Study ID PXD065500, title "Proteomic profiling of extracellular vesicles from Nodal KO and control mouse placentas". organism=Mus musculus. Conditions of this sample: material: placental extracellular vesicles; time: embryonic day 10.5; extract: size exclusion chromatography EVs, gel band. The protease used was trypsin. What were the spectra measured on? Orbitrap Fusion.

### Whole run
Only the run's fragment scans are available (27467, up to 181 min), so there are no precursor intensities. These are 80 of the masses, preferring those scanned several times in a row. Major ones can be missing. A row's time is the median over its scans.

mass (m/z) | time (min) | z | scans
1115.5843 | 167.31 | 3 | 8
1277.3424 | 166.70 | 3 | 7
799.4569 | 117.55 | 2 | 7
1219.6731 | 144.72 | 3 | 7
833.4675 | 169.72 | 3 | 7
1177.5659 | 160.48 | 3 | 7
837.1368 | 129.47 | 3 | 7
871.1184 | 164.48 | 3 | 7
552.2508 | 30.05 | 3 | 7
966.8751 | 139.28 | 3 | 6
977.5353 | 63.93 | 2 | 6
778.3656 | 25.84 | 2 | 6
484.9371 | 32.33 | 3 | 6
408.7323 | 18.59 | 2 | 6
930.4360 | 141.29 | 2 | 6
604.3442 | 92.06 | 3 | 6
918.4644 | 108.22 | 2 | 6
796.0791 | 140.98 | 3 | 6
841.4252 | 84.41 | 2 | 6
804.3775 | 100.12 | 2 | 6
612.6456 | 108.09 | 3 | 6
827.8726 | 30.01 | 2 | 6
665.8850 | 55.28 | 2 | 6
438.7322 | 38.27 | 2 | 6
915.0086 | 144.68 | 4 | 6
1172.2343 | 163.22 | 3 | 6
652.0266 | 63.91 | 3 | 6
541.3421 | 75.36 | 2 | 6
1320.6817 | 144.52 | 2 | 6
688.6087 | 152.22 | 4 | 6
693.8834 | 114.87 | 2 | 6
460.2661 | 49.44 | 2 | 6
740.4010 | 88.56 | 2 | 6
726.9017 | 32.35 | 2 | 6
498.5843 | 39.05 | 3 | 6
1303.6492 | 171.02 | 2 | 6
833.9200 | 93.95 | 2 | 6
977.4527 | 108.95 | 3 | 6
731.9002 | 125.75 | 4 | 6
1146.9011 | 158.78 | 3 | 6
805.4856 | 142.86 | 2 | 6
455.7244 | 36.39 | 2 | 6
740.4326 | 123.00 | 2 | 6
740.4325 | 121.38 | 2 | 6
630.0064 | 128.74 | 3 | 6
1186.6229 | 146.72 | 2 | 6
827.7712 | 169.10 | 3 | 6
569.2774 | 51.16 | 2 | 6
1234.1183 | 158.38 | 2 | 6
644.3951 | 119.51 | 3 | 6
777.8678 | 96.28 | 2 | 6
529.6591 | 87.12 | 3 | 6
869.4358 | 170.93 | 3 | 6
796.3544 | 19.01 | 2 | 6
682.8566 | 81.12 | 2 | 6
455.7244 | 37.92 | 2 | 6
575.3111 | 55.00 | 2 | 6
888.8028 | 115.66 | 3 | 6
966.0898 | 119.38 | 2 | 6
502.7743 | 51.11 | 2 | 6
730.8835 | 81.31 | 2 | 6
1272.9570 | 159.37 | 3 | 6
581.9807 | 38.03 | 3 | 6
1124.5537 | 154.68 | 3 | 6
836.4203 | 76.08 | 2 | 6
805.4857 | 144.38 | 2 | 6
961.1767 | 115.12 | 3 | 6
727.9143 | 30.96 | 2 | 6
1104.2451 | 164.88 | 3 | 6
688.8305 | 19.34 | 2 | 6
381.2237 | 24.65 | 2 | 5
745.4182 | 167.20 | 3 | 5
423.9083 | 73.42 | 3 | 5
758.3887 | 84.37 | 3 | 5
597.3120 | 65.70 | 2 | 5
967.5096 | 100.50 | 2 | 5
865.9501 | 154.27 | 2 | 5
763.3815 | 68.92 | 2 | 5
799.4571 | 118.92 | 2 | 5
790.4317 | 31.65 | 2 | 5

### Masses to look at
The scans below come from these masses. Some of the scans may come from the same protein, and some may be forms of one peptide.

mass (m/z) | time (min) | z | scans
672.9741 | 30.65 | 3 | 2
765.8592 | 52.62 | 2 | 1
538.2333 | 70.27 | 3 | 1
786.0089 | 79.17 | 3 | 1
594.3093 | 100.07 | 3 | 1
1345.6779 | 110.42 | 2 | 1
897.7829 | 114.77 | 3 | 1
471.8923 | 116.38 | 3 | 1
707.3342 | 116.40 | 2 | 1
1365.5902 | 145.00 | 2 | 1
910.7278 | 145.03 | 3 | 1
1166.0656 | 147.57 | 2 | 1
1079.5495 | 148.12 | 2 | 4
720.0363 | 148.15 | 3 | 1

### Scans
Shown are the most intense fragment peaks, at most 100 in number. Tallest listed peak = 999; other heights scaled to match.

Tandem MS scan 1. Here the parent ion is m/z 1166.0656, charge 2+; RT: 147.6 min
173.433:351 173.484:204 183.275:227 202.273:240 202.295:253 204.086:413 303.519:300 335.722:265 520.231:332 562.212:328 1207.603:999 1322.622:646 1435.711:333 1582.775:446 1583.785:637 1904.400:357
Fragment matches:
1207.603: y11
1322.622: y12
1583.785: b14 iso1
1582.775: b14
1435.711: y13
562.212: b5-NH3
Peptide: QTSFDAVFLDPFDVC[+58.0055]GLTVAK
Estimated probability: 60%

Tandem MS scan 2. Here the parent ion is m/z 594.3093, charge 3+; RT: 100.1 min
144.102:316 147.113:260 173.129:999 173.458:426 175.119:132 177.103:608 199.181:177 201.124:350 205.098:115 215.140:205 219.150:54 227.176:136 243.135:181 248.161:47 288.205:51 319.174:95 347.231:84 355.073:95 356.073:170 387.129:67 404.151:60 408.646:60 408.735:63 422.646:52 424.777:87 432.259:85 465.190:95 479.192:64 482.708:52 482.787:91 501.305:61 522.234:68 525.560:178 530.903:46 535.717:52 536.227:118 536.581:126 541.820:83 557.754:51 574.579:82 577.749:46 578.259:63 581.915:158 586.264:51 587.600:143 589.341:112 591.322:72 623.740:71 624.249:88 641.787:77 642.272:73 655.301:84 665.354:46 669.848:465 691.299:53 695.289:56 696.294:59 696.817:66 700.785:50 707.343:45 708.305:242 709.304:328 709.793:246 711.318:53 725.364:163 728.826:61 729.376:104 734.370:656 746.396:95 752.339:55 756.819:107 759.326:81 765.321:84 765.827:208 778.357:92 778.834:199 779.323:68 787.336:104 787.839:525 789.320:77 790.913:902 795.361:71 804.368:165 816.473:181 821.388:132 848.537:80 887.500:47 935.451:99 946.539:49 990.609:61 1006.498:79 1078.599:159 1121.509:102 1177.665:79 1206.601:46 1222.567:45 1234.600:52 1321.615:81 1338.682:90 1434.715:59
Fragment matches:
173.129: a2
790.913: y13^2+
734.370: y12^2+
669.848: y11^2+
201.124: b2
147.113: y1
215.140: y4-NH3^2+
725.364: y12-H2O^2+
1078.599: y9
589.341: y10^2+
1338.682: y11
424.777: y7^2+
347.231: y3
848.537: y7
1177.665: y10
404.151: internal IEC[+58.0055]
1434.715: b12
586.264: b5-H2O
946.539: y8-NH3
Peptide: SIIEC[+58.0055]VDDFRVVSLK
Estimated probability: 90%

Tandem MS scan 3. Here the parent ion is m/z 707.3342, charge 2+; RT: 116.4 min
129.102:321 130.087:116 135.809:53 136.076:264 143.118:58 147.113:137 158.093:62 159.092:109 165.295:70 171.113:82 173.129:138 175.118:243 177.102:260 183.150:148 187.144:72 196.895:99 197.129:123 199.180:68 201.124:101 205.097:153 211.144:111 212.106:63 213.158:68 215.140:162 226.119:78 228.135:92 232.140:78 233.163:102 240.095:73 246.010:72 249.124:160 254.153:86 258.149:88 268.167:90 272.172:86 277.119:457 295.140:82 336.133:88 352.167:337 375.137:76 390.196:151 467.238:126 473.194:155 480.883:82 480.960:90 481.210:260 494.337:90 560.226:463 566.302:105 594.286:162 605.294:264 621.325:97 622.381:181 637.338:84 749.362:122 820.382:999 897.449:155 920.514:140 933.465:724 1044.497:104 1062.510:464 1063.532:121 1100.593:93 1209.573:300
Fragment matches:
820.382: y6
933.465: y7
1062.510: y8
560.226: y4
277.119: internal FE
352.167: b3
1209.573: y9
605.294: y9^2+
177.102: a2
481.210: b4
175.118: y1
594.286: b5
249.124: internal FE-CO
473.194: y3
205.097: b2
467.238: y7^2+
566.302: a5
1044.497: y8-H2O
336.133: y2
295.140: internal FF
158.093: y1-NH3
Peptide: GFFELLFSHC[+58.0055]R
Estimated probability: 90%

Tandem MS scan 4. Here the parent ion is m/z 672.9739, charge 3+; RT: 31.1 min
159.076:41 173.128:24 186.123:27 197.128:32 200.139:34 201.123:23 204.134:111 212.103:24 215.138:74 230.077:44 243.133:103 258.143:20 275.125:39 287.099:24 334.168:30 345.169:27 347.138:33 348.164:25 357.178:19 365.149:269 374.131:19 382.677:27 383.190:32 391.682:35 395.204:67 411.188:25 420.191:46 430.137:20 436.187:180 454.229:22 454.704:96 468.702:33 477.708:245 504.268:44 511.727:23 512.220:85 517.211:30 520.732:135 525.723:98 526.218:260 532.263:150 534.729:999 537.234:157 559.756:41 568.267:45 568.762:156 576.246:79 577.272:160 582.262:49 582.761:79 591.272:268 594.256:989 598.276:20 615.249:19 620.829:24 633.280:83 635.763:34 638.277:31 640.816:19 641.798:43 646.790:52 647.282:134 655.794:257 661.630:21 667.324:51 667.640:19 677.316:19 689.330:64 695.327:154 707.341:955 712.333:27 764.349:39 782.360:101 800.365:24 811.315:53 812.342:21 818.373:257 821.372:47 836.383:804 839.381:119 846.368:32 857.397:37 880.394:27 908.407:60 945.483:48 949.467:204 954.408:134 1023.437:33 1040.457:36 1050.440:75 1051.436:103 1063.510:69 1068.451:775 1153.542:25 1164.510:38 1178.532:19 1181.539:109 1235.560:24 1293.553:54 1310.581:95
Fragment matches:
1068.451: b11
949.467: y10
577.272: b6
1181.539: b12-H2O
1050.440: b11-H2O
667.324: parent-NH3^3+
345.169: b4
800.365: y9-H2O
Peptide: SGSLMTGLM[Oxidation]SSMSGALSVGMP
Estimated probability: 50%
Other candidates: SGSLM[Oxidation]TGLMSSMSGALSVGMP, probability 10%
Localization is not certain.

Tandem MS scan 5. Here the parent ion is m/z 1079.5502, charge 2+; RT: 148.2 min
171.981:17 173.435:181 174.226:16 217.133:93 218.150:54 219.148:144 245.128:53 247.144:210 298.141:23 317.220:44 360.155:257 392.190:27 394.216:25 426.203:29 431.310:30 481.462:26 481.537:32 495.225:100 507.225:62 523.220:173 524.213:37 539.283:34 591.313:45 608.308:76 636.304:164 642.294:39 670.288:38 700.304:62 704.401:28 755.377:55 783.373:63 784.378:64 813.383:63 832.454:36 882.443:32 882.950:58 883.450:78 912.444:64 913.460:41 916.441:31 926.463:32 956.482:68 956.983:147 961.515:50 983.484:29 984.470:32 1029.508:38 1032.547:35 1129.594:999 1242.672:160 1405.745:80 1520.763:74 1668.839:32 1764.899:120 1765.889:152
Fragment matches:
1129.594: y10
360.155: internal PFD
247.144: b2
523.220: internal PFDY
636.304: internal PFDYL
1242.672: y11
1765.889: y15 iso1
956.983: y16^2+ iso1
219.148: a2
1764.899: y15
217.133: internal FP-CO
1405.745: y12
883.450: y15^2+ iso1
1520.763: y13
956.482: y16^2+
700.304: internal PAEQLC[+58.0055]
507.225: internal FPFD
882.950: y15^2+
218.150: y2
245.128: internal FP
961.515: y8
591.313: y5
317.220: y3
1029.508: b8
832.454: y7
1032.547: y9
539.283: internal PAEQL
916.441: b7
426.203: internal PAEQ
704.401: y6
394.216: b3
298.141: internal PAE
Peptide: FVFPFDYLPAEQLC[+58.0055]IVAK
Estimated probability: 90%

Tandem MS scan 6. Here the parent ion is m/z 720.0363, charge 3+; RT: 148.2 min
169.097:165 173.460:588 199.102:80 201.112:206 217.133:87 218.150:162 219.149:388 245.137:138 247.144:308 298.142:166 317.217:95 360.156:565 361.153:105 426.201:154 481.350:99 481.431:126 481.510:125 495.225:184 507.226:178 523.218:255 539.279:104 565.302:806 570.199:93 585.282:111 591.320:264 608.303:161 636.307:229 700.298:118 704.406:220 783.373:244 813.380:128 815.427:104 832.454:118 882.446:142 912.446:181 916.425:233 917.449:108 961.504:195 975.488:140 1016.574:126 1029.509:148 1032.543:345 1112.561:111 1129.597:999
The same neutral mass as scan 5, in a different charge state and at about the same time. The peaks in common include that scan's y2, y3, y5, y6, y7, y8, y9 and y10.
Fragment matches:
1129.597: y10
565.302: y10^2+
360.156: internal PFD
219.149: a2
1032.543: y9
247.144: b2
591.320: y5
523.218: internal PFDY
916.425: b7
636.307: internal PFDYL
704.406: y6
961.504: y8
507.226: internal FPFD
298.142: internal PAE
169.097: internal PA
218.150: y2
426.201: internal PAEQ
1029.509: b8
832.454: y7
700.298: internal PAEQLC[+58.0055]
1112.561: y10-NH3
361.153: internal PFD iso1
539.279: internal PAEQL
815.427: y7-NH3
317.217: y3
Peptide: FVFPFDYLPAEQLC[+58.0055]IVAK
Estimated probability: 90%

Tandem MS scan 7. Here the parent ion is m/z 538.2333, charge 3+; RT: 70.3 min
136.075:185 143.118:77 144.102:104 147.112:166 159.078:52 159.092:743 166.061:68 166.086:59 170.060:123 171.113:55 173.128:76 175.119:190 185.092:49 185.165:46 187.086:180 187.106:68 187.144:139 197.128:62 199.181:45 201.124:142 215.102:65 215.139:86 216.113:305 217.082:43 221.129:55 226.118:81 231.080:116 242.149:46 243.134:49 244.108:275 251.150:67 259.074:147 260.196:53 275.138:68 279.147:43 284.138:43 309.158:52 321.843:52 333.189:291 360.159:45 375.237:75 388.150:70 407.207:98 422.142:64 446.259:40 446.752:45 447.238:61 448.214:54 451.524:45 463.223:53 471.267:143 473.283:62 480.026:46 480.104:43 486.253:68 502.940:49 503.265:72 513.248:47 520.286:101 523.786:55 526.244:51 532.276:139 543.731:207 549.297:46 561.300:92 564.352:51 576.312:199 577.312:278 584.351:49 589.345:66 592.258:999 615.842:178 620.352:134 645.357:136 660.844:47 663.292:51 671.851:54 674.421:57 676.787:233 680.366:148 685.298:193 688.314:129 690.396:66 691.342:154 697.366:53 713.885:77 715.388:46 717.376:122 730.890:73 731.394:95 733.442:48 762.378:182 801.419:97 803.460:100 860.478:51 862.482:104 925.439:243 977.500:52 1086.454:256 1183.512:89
Fragment matches:
592.258: y10^2+
159.092: imm(W)
216.113: a2
333.189: y3
244.108: b2
1086.454: y9
925.439: y8
676.787: y11-NH3^2+
543.731: y9^2+
576.312: y5
685.298: y11^2+
175.119: y1
136.075: imm(Y)
762.378: y7
691.342: y6
259.074: internal PC[+58.0055]
231.080: internal PC[+58.0055]-CO
1183.512: y10
422.142: internal PC[+58.0055]Y
448.214: y4
463.223: y8^2+
159.078: internal GT
284.138: internal WP
Peptide: GWWPC[+58.0055]YADKDGTR
Estimated probability: 90%

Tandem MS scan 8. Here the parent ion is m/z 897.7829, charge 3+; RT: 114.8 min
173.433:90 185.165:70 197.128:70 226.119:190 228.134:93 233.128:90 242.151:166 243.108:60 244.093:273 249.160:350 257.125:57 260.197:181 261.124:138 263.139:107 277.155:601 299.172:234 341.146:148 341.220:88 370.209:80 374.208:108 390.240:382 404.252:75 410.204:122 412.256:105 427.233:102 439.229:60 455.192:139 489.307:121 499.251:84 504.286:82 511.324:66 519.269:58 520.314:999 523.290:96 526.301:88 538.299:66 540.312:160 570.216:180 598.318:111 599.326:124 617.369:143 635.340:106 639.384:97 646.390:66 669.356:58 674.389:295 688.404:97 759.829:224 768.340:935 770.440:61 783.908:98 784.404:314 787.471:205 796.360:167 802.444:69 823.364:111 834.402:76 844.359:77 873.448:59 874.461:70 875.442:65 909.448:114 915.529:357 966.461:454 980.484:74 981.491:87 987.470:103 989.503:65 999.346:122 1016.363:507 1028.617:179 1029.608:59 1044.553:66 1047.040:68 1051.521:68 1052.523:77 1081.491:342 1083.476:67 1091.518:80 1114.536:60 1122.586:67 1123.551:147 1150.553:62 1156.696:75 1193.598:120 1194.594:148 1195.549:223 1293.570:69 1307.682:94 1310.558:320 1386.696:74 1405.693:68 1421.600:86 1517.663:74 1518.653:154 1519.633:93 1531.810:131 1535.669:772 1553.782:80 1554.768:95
Fragment matches:
520.314: y4
768.340: y13^2+
1535.669: y13
277.155: b2
966.461: y8
390.240: b3
915.529: b8
249.160: a2
1081.491: y9
1310.558: y11
674.389: b6
244.093: internal QD
299.172: internal QGL
759.829: y13-NH3^2+
787.471: b7
226.119: internal QP
260.197: y2
570.216: internal PQDNN[+0.9840]
1028.617: b9
796.360: y6
242.151: internal LQ
1518.653: y13-NH3
341.146: internal PQD
617.369: b5
455.192: internal PQDN
261.124: internal PY
489.307: b4
909.448: y7
823.364: y14-H2O^2+
374.208: internal PYI
635.340: y5
412.256: internal GLQL
427.233: internal QGLQ
228.134: internal VQ
1519.633: y13-NH3 iso1
233.128: internal PY-CO
341.220: internal IVQ
1421.600: y12-NH3
504.286: internal YIVQ
370.209: internal QLQ
1517.663: y13-H2O
646.390: a6
770.440: b7-NH3
1029.608: b9 iso1
Peptide: IYIVQGLQLQPQDNN[+0.9840]GLC[+58.0055]DPYIK
Estimated probability: 90%

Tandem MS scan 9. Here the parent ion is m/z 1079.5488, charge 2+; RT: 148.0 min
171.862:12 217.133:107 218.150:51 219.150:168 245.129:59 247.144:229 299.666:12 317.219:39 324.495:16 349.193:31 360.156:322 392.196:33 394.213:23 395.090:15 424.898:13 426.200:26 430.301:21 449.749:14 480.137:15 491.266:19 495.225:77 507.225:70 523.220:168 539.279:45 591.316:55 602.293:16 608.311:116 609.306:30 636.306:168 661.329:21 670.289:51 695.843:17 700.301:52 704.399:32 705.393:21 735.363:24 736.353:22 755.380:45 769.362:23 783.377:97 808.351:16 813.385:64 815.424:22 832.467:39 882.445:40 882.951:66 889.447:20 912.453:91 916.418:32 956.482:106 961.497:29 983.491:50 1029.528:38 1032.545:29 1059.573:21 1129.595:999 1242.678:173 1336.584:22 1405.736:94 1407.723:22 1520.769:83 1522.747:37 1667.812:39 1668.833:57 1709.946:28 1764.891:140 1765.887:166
The same precursor as scan 5 and at about the same time. Recurring here: scan 5's y9, y10, y11, y12, y13, y15, y15^2+ and y16^2+.
Fragment matches:
1129.595: y10
360.156: internal PFD
247.144: b2
1242.678: y11
219.150: a2
523.220: internal PFDY
636.306: internal PFDYL
1765.887: y15 iso1
1764.891: y15
217.133: internal FP-CO
956.482: y16^2+
1405.736: y12
1520.769: y13
507.225: internal FPFD
882.951: y15^2+
245.129: internal FP
1668.833: y14 iso1
591.316: y5
700.301: internal PAEQLC[+58.0055]
218.150: y2
539.279: internal PAEQL
1667.812: y14
317.219: y3
832.467: y7
1029.528: b8
392.196: internal FPF
916.418: b7
704.399: y6
1032.545: y9
961.497: y8
426.200: internal PAEQ
735.363: b6-H2O
394.213: b3
815.424: y7-NH3
430.301: y4
705.393: y6 iso1
491.266: b4
Peptide: FVFPFDYLPAEQLC[+58.0055]IVAK
Estimated probability: 90%

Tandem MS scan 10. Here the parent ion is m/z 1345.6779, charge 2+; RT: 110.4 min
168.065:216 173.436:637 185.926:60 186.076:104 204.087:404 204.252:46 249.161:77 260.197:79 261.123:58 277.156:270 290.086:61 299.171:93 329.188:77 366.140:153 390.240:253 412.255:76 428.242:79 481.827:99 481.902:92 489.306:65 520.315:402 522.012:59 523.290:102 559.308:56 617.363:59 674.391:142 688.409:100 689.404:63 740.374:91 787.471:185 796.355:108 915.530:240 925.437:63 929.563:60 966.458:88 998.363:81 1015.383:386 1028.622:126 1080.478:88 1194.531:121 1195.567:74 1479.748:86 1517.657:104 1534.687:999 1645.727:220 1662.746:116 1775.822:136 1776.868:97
Relative to scan 8, the neutral mass is about 0.99 Da lighter. The peaks in common include scan 8's b6, b7, b8, b9, y2, y4, y6 and y8. Shifted by that mass: that scan's y13 to 1534.687.
Fragment matches:
1534.687: y13
520.315: y4
277.156: b2
390.240: b3
915.530: b8
1645.727: y14-NH3
787.471: b7
674.391: b6
1775.822: y15
1028.622: b9
1194.531: y10
1662.746: y14
796.355: y6
1517.657: y13-NH3
299.171: internal QGL
966.458: y8
260.197: y2
249.161: a2
412.255: internal GLQL
489.306: b4
617.363: b5
261.123: internal PY
Peptide: IYIVQGLQLQPQDNNGLC[+58.0055]DPYIK
Estimated probability: 90%

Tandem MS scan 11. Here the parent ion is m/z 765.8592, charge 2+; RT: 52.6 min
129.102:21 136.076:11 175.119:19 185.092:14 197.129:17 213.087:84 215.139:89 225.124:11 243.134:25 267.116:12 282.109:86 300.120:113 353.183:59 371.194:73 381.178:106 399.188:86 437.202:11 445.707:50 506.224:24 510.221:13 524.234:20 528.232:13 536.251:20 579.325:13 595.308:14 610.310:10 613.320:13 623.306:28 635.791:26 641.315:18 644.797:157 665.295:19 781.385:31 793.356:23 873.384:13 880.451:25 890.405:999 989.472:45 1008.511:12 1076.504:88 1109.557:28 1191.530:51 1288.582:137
Fragment matches:
890.405: y7
644.797: y11^2+
1288.582: y11
300.120: internal PDS
215.139: a2
1076.504: y9
399.188: internal PDSV
282.109: internal PDS-H2O
213.087: internal PD
1191.530: y10
445.707: y7^2+
989.472: y8
623.306: b6-H2O
635.791: y11-H2O^2+
243.134: b2
793.356: y6
524.234: b5-H2O
536.251: y4
665.295: y5
175.119: y1
641.315: b6
197.129: internal VP
185.092: internal PD-CO
873.384: y7-NH3
613.320: a6
437.202: b4-H2O
225.124: b2-H2O
Peptide: ELPDSVPQEC[+58.0055]TVR
Estimated probability: 90%

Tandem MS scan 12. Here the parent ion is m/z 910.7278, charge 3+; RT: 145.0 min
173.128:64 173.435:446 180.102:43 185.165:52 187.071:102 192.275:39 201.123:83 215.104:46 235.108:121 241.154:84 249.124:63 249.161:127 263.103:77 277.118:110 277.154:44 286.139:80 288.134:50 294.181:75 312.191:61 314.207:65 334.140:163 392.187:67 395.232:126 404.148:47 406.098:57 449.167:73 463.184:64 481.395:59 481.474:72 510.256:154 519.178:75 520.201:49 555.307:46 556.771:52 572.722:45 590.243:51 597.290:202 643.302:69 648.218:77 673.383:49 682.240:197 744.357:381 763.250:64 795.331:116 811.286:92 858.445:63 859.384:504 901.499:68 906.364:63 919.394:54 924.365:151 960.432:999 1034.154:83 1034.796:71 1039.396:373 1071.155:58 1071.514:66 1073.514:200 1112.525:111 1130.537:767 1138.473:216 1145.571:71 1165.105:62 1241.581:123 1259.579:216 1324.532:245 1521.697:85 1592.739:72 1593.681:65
Fragment matches:
960.432: y8
1130.537: y10
859.384: y7
744.357: y6
1039.396: b8
1324.532: b11
1259.579: y11
1138.473: b9
597.290: y5
1073.514: y9
682.240: b5
334.140: internal ADF
510.256: y4
924.365: b7
249.161: a2
395.232: y3
1241.581: y11-H2O
235.108: internal FS
795.331: b6
1112.525: y10-H2O
277.118: internal FE
187.071: internal AD
1521.697: y13
286.139: internal DVA
263.103: internal DF
294.181: y2
519.178: internal DC[+58.0055]EL
449.167: internal DFEG
392.187: b3
463.184: internal ADFE
249.124: internal TF
906.364: b7-H2O
406.098: internal DC[+58.0055]E
556.771: y10-H2O^2+
404.148: internal C[+58.0055]EL
215.104: internal DV
277.154: b2
Peptide: IYDC[+58.0055]ELEDVADFEGLTDFSDTFK
Estimated probability: 90%

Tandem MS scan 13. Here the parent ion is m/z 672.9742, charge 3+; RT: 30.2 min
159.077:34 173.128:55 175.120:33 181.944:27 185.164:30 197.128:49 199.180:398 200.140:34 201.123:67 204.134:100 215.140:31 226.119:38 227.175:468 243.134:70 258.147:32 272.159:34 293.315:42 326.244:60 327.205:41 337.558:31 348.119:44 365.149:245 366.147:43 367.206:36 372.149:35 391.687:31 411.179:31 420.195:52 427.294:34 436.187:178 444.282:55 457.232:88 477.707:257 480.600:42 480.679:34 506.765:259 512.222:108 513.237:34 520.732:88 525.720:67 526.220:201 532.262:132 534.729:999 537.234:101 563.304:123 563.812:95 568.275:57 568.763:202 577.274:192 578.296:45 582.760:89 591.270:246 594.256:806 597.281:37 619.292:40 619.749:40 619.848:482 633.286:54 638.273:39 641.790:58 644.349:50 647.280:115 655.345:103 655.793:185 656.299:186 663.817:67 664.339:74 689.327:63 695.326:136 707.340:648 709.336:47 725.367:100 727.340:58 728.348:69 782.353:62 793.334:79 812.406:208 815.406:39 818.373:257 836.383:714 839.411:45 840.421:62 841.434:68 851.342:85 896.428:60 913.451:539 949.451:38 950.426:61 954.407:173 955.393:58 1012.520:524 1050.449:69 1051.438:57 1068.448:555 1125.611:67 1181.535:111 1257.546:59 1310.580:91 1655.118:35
Fragment matches:
1068.448: b11
577.274: b6
1181.535: b12-H2O
1050.449: b11-H2O
1051.438: b11-H2O iso1
949.451: y10
Peptide: SGSLMTGLM[Oxidation]SSMSGALSVGMP
Estimated probability: 50%
Other candidates: SGSLM[Oxidation]TGLMSSMSGALSVGMP, probability 5%
Localization is not certain.

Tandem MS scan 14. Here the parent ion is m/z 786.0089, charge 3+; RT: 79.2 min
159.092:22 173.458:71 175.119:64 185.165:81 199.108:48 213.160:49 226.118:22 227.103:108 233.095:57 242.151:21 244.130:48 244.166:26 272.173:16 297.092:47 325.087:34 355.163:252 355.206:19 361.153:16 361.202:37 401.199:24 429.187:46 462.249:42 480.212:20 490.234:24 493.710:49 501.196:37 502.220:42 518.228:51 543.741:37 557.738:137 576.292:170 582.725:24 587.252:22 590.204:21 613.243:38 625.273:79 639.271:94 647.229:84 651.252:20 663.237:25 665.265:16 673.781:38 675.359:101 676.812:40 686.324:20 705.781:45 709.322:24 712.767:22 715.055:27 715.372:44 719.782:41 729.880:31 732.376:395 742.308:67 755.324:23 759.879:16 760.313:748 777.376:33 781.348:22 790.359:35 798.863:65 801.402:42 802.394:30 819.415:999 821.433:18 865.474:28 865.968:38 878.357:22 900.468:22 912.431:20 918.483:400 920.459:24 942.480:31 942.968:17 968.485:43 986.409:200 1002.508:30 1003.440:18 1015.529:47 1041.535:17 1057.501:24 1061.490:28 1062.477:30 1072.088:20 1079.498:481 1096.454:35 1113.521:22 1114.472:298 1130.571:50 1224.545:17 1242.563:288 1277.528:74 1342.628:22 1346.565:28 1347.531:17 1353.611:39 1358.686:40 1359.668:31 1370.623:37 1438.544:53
Fragment matches:
819.415: y7
760.313: b7
1079.498: y9
918.483: y8
732.376: y6
1114.472: b10
1242.563: y10
355.163: internal PEQ
986.409: b9
576.292: y4
557.738: b10^2+
227.103: internal PE
675.359: y5
639.271: b11^2+
647.229: b6
1277.528: b11
742.308: b7-H2O
798.863: y13^2+
175.119: y1
1438.544: b12
518.228: internal PEQY
493.710: b9^2+
199.108: internal PE-CO
244.130: internal VSG
297.092: internal YC[+58.0055]-CO
429.187: b4
801.402: y7-H2O
462.249: y3
719.782: b12^2+
676.812: y11-H2O^2+
1353.611: y11-NH3
1370.623: y11
361.202: y2
1096.454: b10-H2O
790.359: y13-NH3^2+
325.087: internal YC[+58.0055]
1062.477: y9-NH3
802.394: y7-NH3
1061.490: y9-H2O
401.199: a4
900.468: y8-H2O
159.092: imm(W)
226.118: internal VSG-H2O
590.204: b5
1224.545: y10-H2O
Peptide: FGSHC[+58.0055]GIPEQYC[+58.0055]VSGVNTWR
Estimated probability: 90%

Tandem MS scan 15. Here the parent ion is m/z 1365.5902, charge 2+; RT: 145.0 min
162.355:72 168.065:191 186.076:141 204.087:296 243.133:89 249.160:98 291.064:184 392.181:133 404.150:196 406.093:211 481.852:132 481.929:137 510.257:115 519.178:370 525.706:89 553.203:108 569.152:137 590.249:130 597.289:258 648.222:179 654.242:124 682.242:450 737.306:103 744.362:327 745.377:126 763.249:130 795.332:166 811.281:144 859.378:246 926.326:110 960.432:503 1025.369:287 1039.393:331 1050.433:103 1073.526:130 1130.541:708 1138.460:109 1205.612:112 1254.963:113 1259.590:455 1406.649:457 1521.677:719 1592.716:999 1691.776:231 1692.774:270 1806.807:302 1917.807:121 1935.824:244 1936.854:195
The same neutral mass as scan 12, at another charge and at about the same time. Recurring here: that scan's y5, y6, y7, y8, y9, y10, y11 and y13.
Fragment matches:
1592.716: y14
1521.677: y13
1130.541: y10
960.432: y8
1406.649: y12
1259.590: y11
682.242: b5
519.178: internal DC[+58.0055]EL
1039.393: b8
744.362: y6
1806.807: y16
1692.774: y15 iso1
597.289: y5
859.378: y7
1935.824: y17
1691.776: y15
406.093: internal DC[+58.0055]E
404.150: internal C[+58.0055]EL
1936.854: y17 iso1
291.064: internal C[+58.0055]E
795.332: b6
569.152: internal YDC[+58.0055]E
392.181: b3
1073.526: y9
745.377: y6 iso1
654.242: a5
510.257: y4
1138.460: b9
553.203: b4
249.160: a2
243.133: internal EL
Peptide: IYDC[+58.0055]ELEDVADFEGLTDFSDTFK
Estimated probability: 90%

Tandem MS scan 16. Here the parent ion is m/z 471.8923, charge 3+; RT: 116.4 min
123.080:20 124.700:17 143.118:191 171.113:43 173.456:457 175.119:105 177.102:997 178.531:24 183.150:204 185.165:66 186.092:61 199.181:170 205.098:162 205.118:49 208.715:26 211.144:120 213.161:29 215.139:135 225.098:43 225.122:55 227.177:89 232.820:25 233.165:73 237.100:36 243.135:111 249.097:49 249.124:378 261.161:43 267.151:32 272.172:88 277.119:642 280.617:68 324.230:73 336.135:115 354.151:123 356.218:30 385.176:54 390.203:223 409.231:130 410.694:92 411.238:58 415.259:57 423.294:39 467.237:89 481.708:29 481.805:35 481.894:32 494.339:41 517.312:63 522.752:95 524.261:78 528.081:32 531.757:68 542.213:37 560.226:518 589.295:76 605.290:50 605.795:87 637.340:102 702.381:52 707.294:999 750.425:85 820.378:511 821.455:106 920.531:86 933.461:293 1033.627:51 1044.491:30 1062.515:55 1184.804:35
The same neutral mass as scan 3, at another charge and at about the same time. Recurring here: that scan's y1, y2, y4, y6, y7, y7^2+, y8 and y9^2+.
Fragment matches:
707.294: y5
177.102: a2
277.119: internal FE
560.226: y4
820.378: y6
249.124: internal FE-CO
933.461: y7
390.203: internal FEL
199.181: internal LL-CO
205.098: b2
215.139: internal EL-CO
354.151: y5^2+
336.135: y2
243.135: internal EL
175.119: y1
522.752: y8-H2O^2+
410.694: y6^2+
227.177: internal LL
467.237: y7^2+
233.165: internal LF-CO
531.757: y8^2+
280.617: y4^2+
225.122: internal EL-H2O
1062.515: y8
605.290: y9^2+
261.161: internal LF
225.098: internal SH
542.213: y4-H2O
237.100: y3^2+
356.218: internal ELL
1044.491: y8-H2O
Peptide: GFFELLFSHC[+58.0055]R
Estimated probability: 90%
Probable second peptide in the scan: GLPLLVALLDHPR (3+), giving b2 171.113, y2 272.172, y3 409.231, b5 494.339, y4 524.261, y5 637.340, y6 750.425, y7 821.455, y8 920.531, y9 1033.627

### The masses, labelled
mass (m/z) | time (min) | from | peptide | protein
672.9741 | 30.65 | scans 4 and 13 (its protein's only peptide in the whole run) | SGSLMTGLM[Oxidation]SSMSGALSVGMP (uncertain) | Uncharacterized protein (Q9D3X4), if the peptide is right (rests on one peptide)
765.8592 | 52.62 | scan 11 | ELPDSVPQEC[+58.0055]TVR | Myof
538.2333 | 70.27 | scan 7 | GWWPC[+58.0055]YADKDGTR | Myof
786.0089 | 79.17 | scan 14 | FGSHC[+58.0055]GIPEQYC[+58.0055]VSGVNTWR | Myof
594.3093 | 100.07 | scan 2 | SIIEC[+58.0055]VDDFRVVSLK | Sec23ip
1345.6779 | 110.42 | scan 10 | IYIVQGLQLQPQDNNGLC[+58.0055]DPYIK | Myof
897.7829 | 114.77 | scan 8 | IYIVQGLQLQPQDNN[+0.9840]GLC[+58.0055]DPYIK | Myof
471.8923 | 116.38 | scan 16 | GFFELLFSHC[+58.0055]R | Ugt1a7
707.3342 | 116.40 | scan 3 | GFFELLFSHC[+58.0055]R | Ugt1a7
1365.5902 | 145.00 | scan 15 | IYDC[+58.0055]ELEDVADFEGLTDFSDTFK | Myof
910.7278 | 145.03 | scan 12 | IYDC[+58.0055]ELEDVADFEGLTDFSDTFK | Myof
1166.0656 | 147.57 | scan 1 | QTSFDAVFLDPFDVC[+58.0055]GLTVAK (uncertain) | Ugt1a7, if the peptide is right
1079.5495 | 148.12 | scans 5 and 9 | FVFPFDYLPAEQLC[+58.0055]IVAK | Myof
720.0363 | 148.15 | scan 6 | FVFPFDYLPAEQLC[+58.0055]IVAK | Myof

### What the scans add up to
- Scans 5, 6, 7, 8, 9, 10, 11, 12, 14 and 15: 6 peptides of Myoferlin (Myof, Q69ZN7). These scans cover residues 1467-1489, 1531-1566, 1636-1655, 1835-1852 and 1935-1947 of its 2048 residues.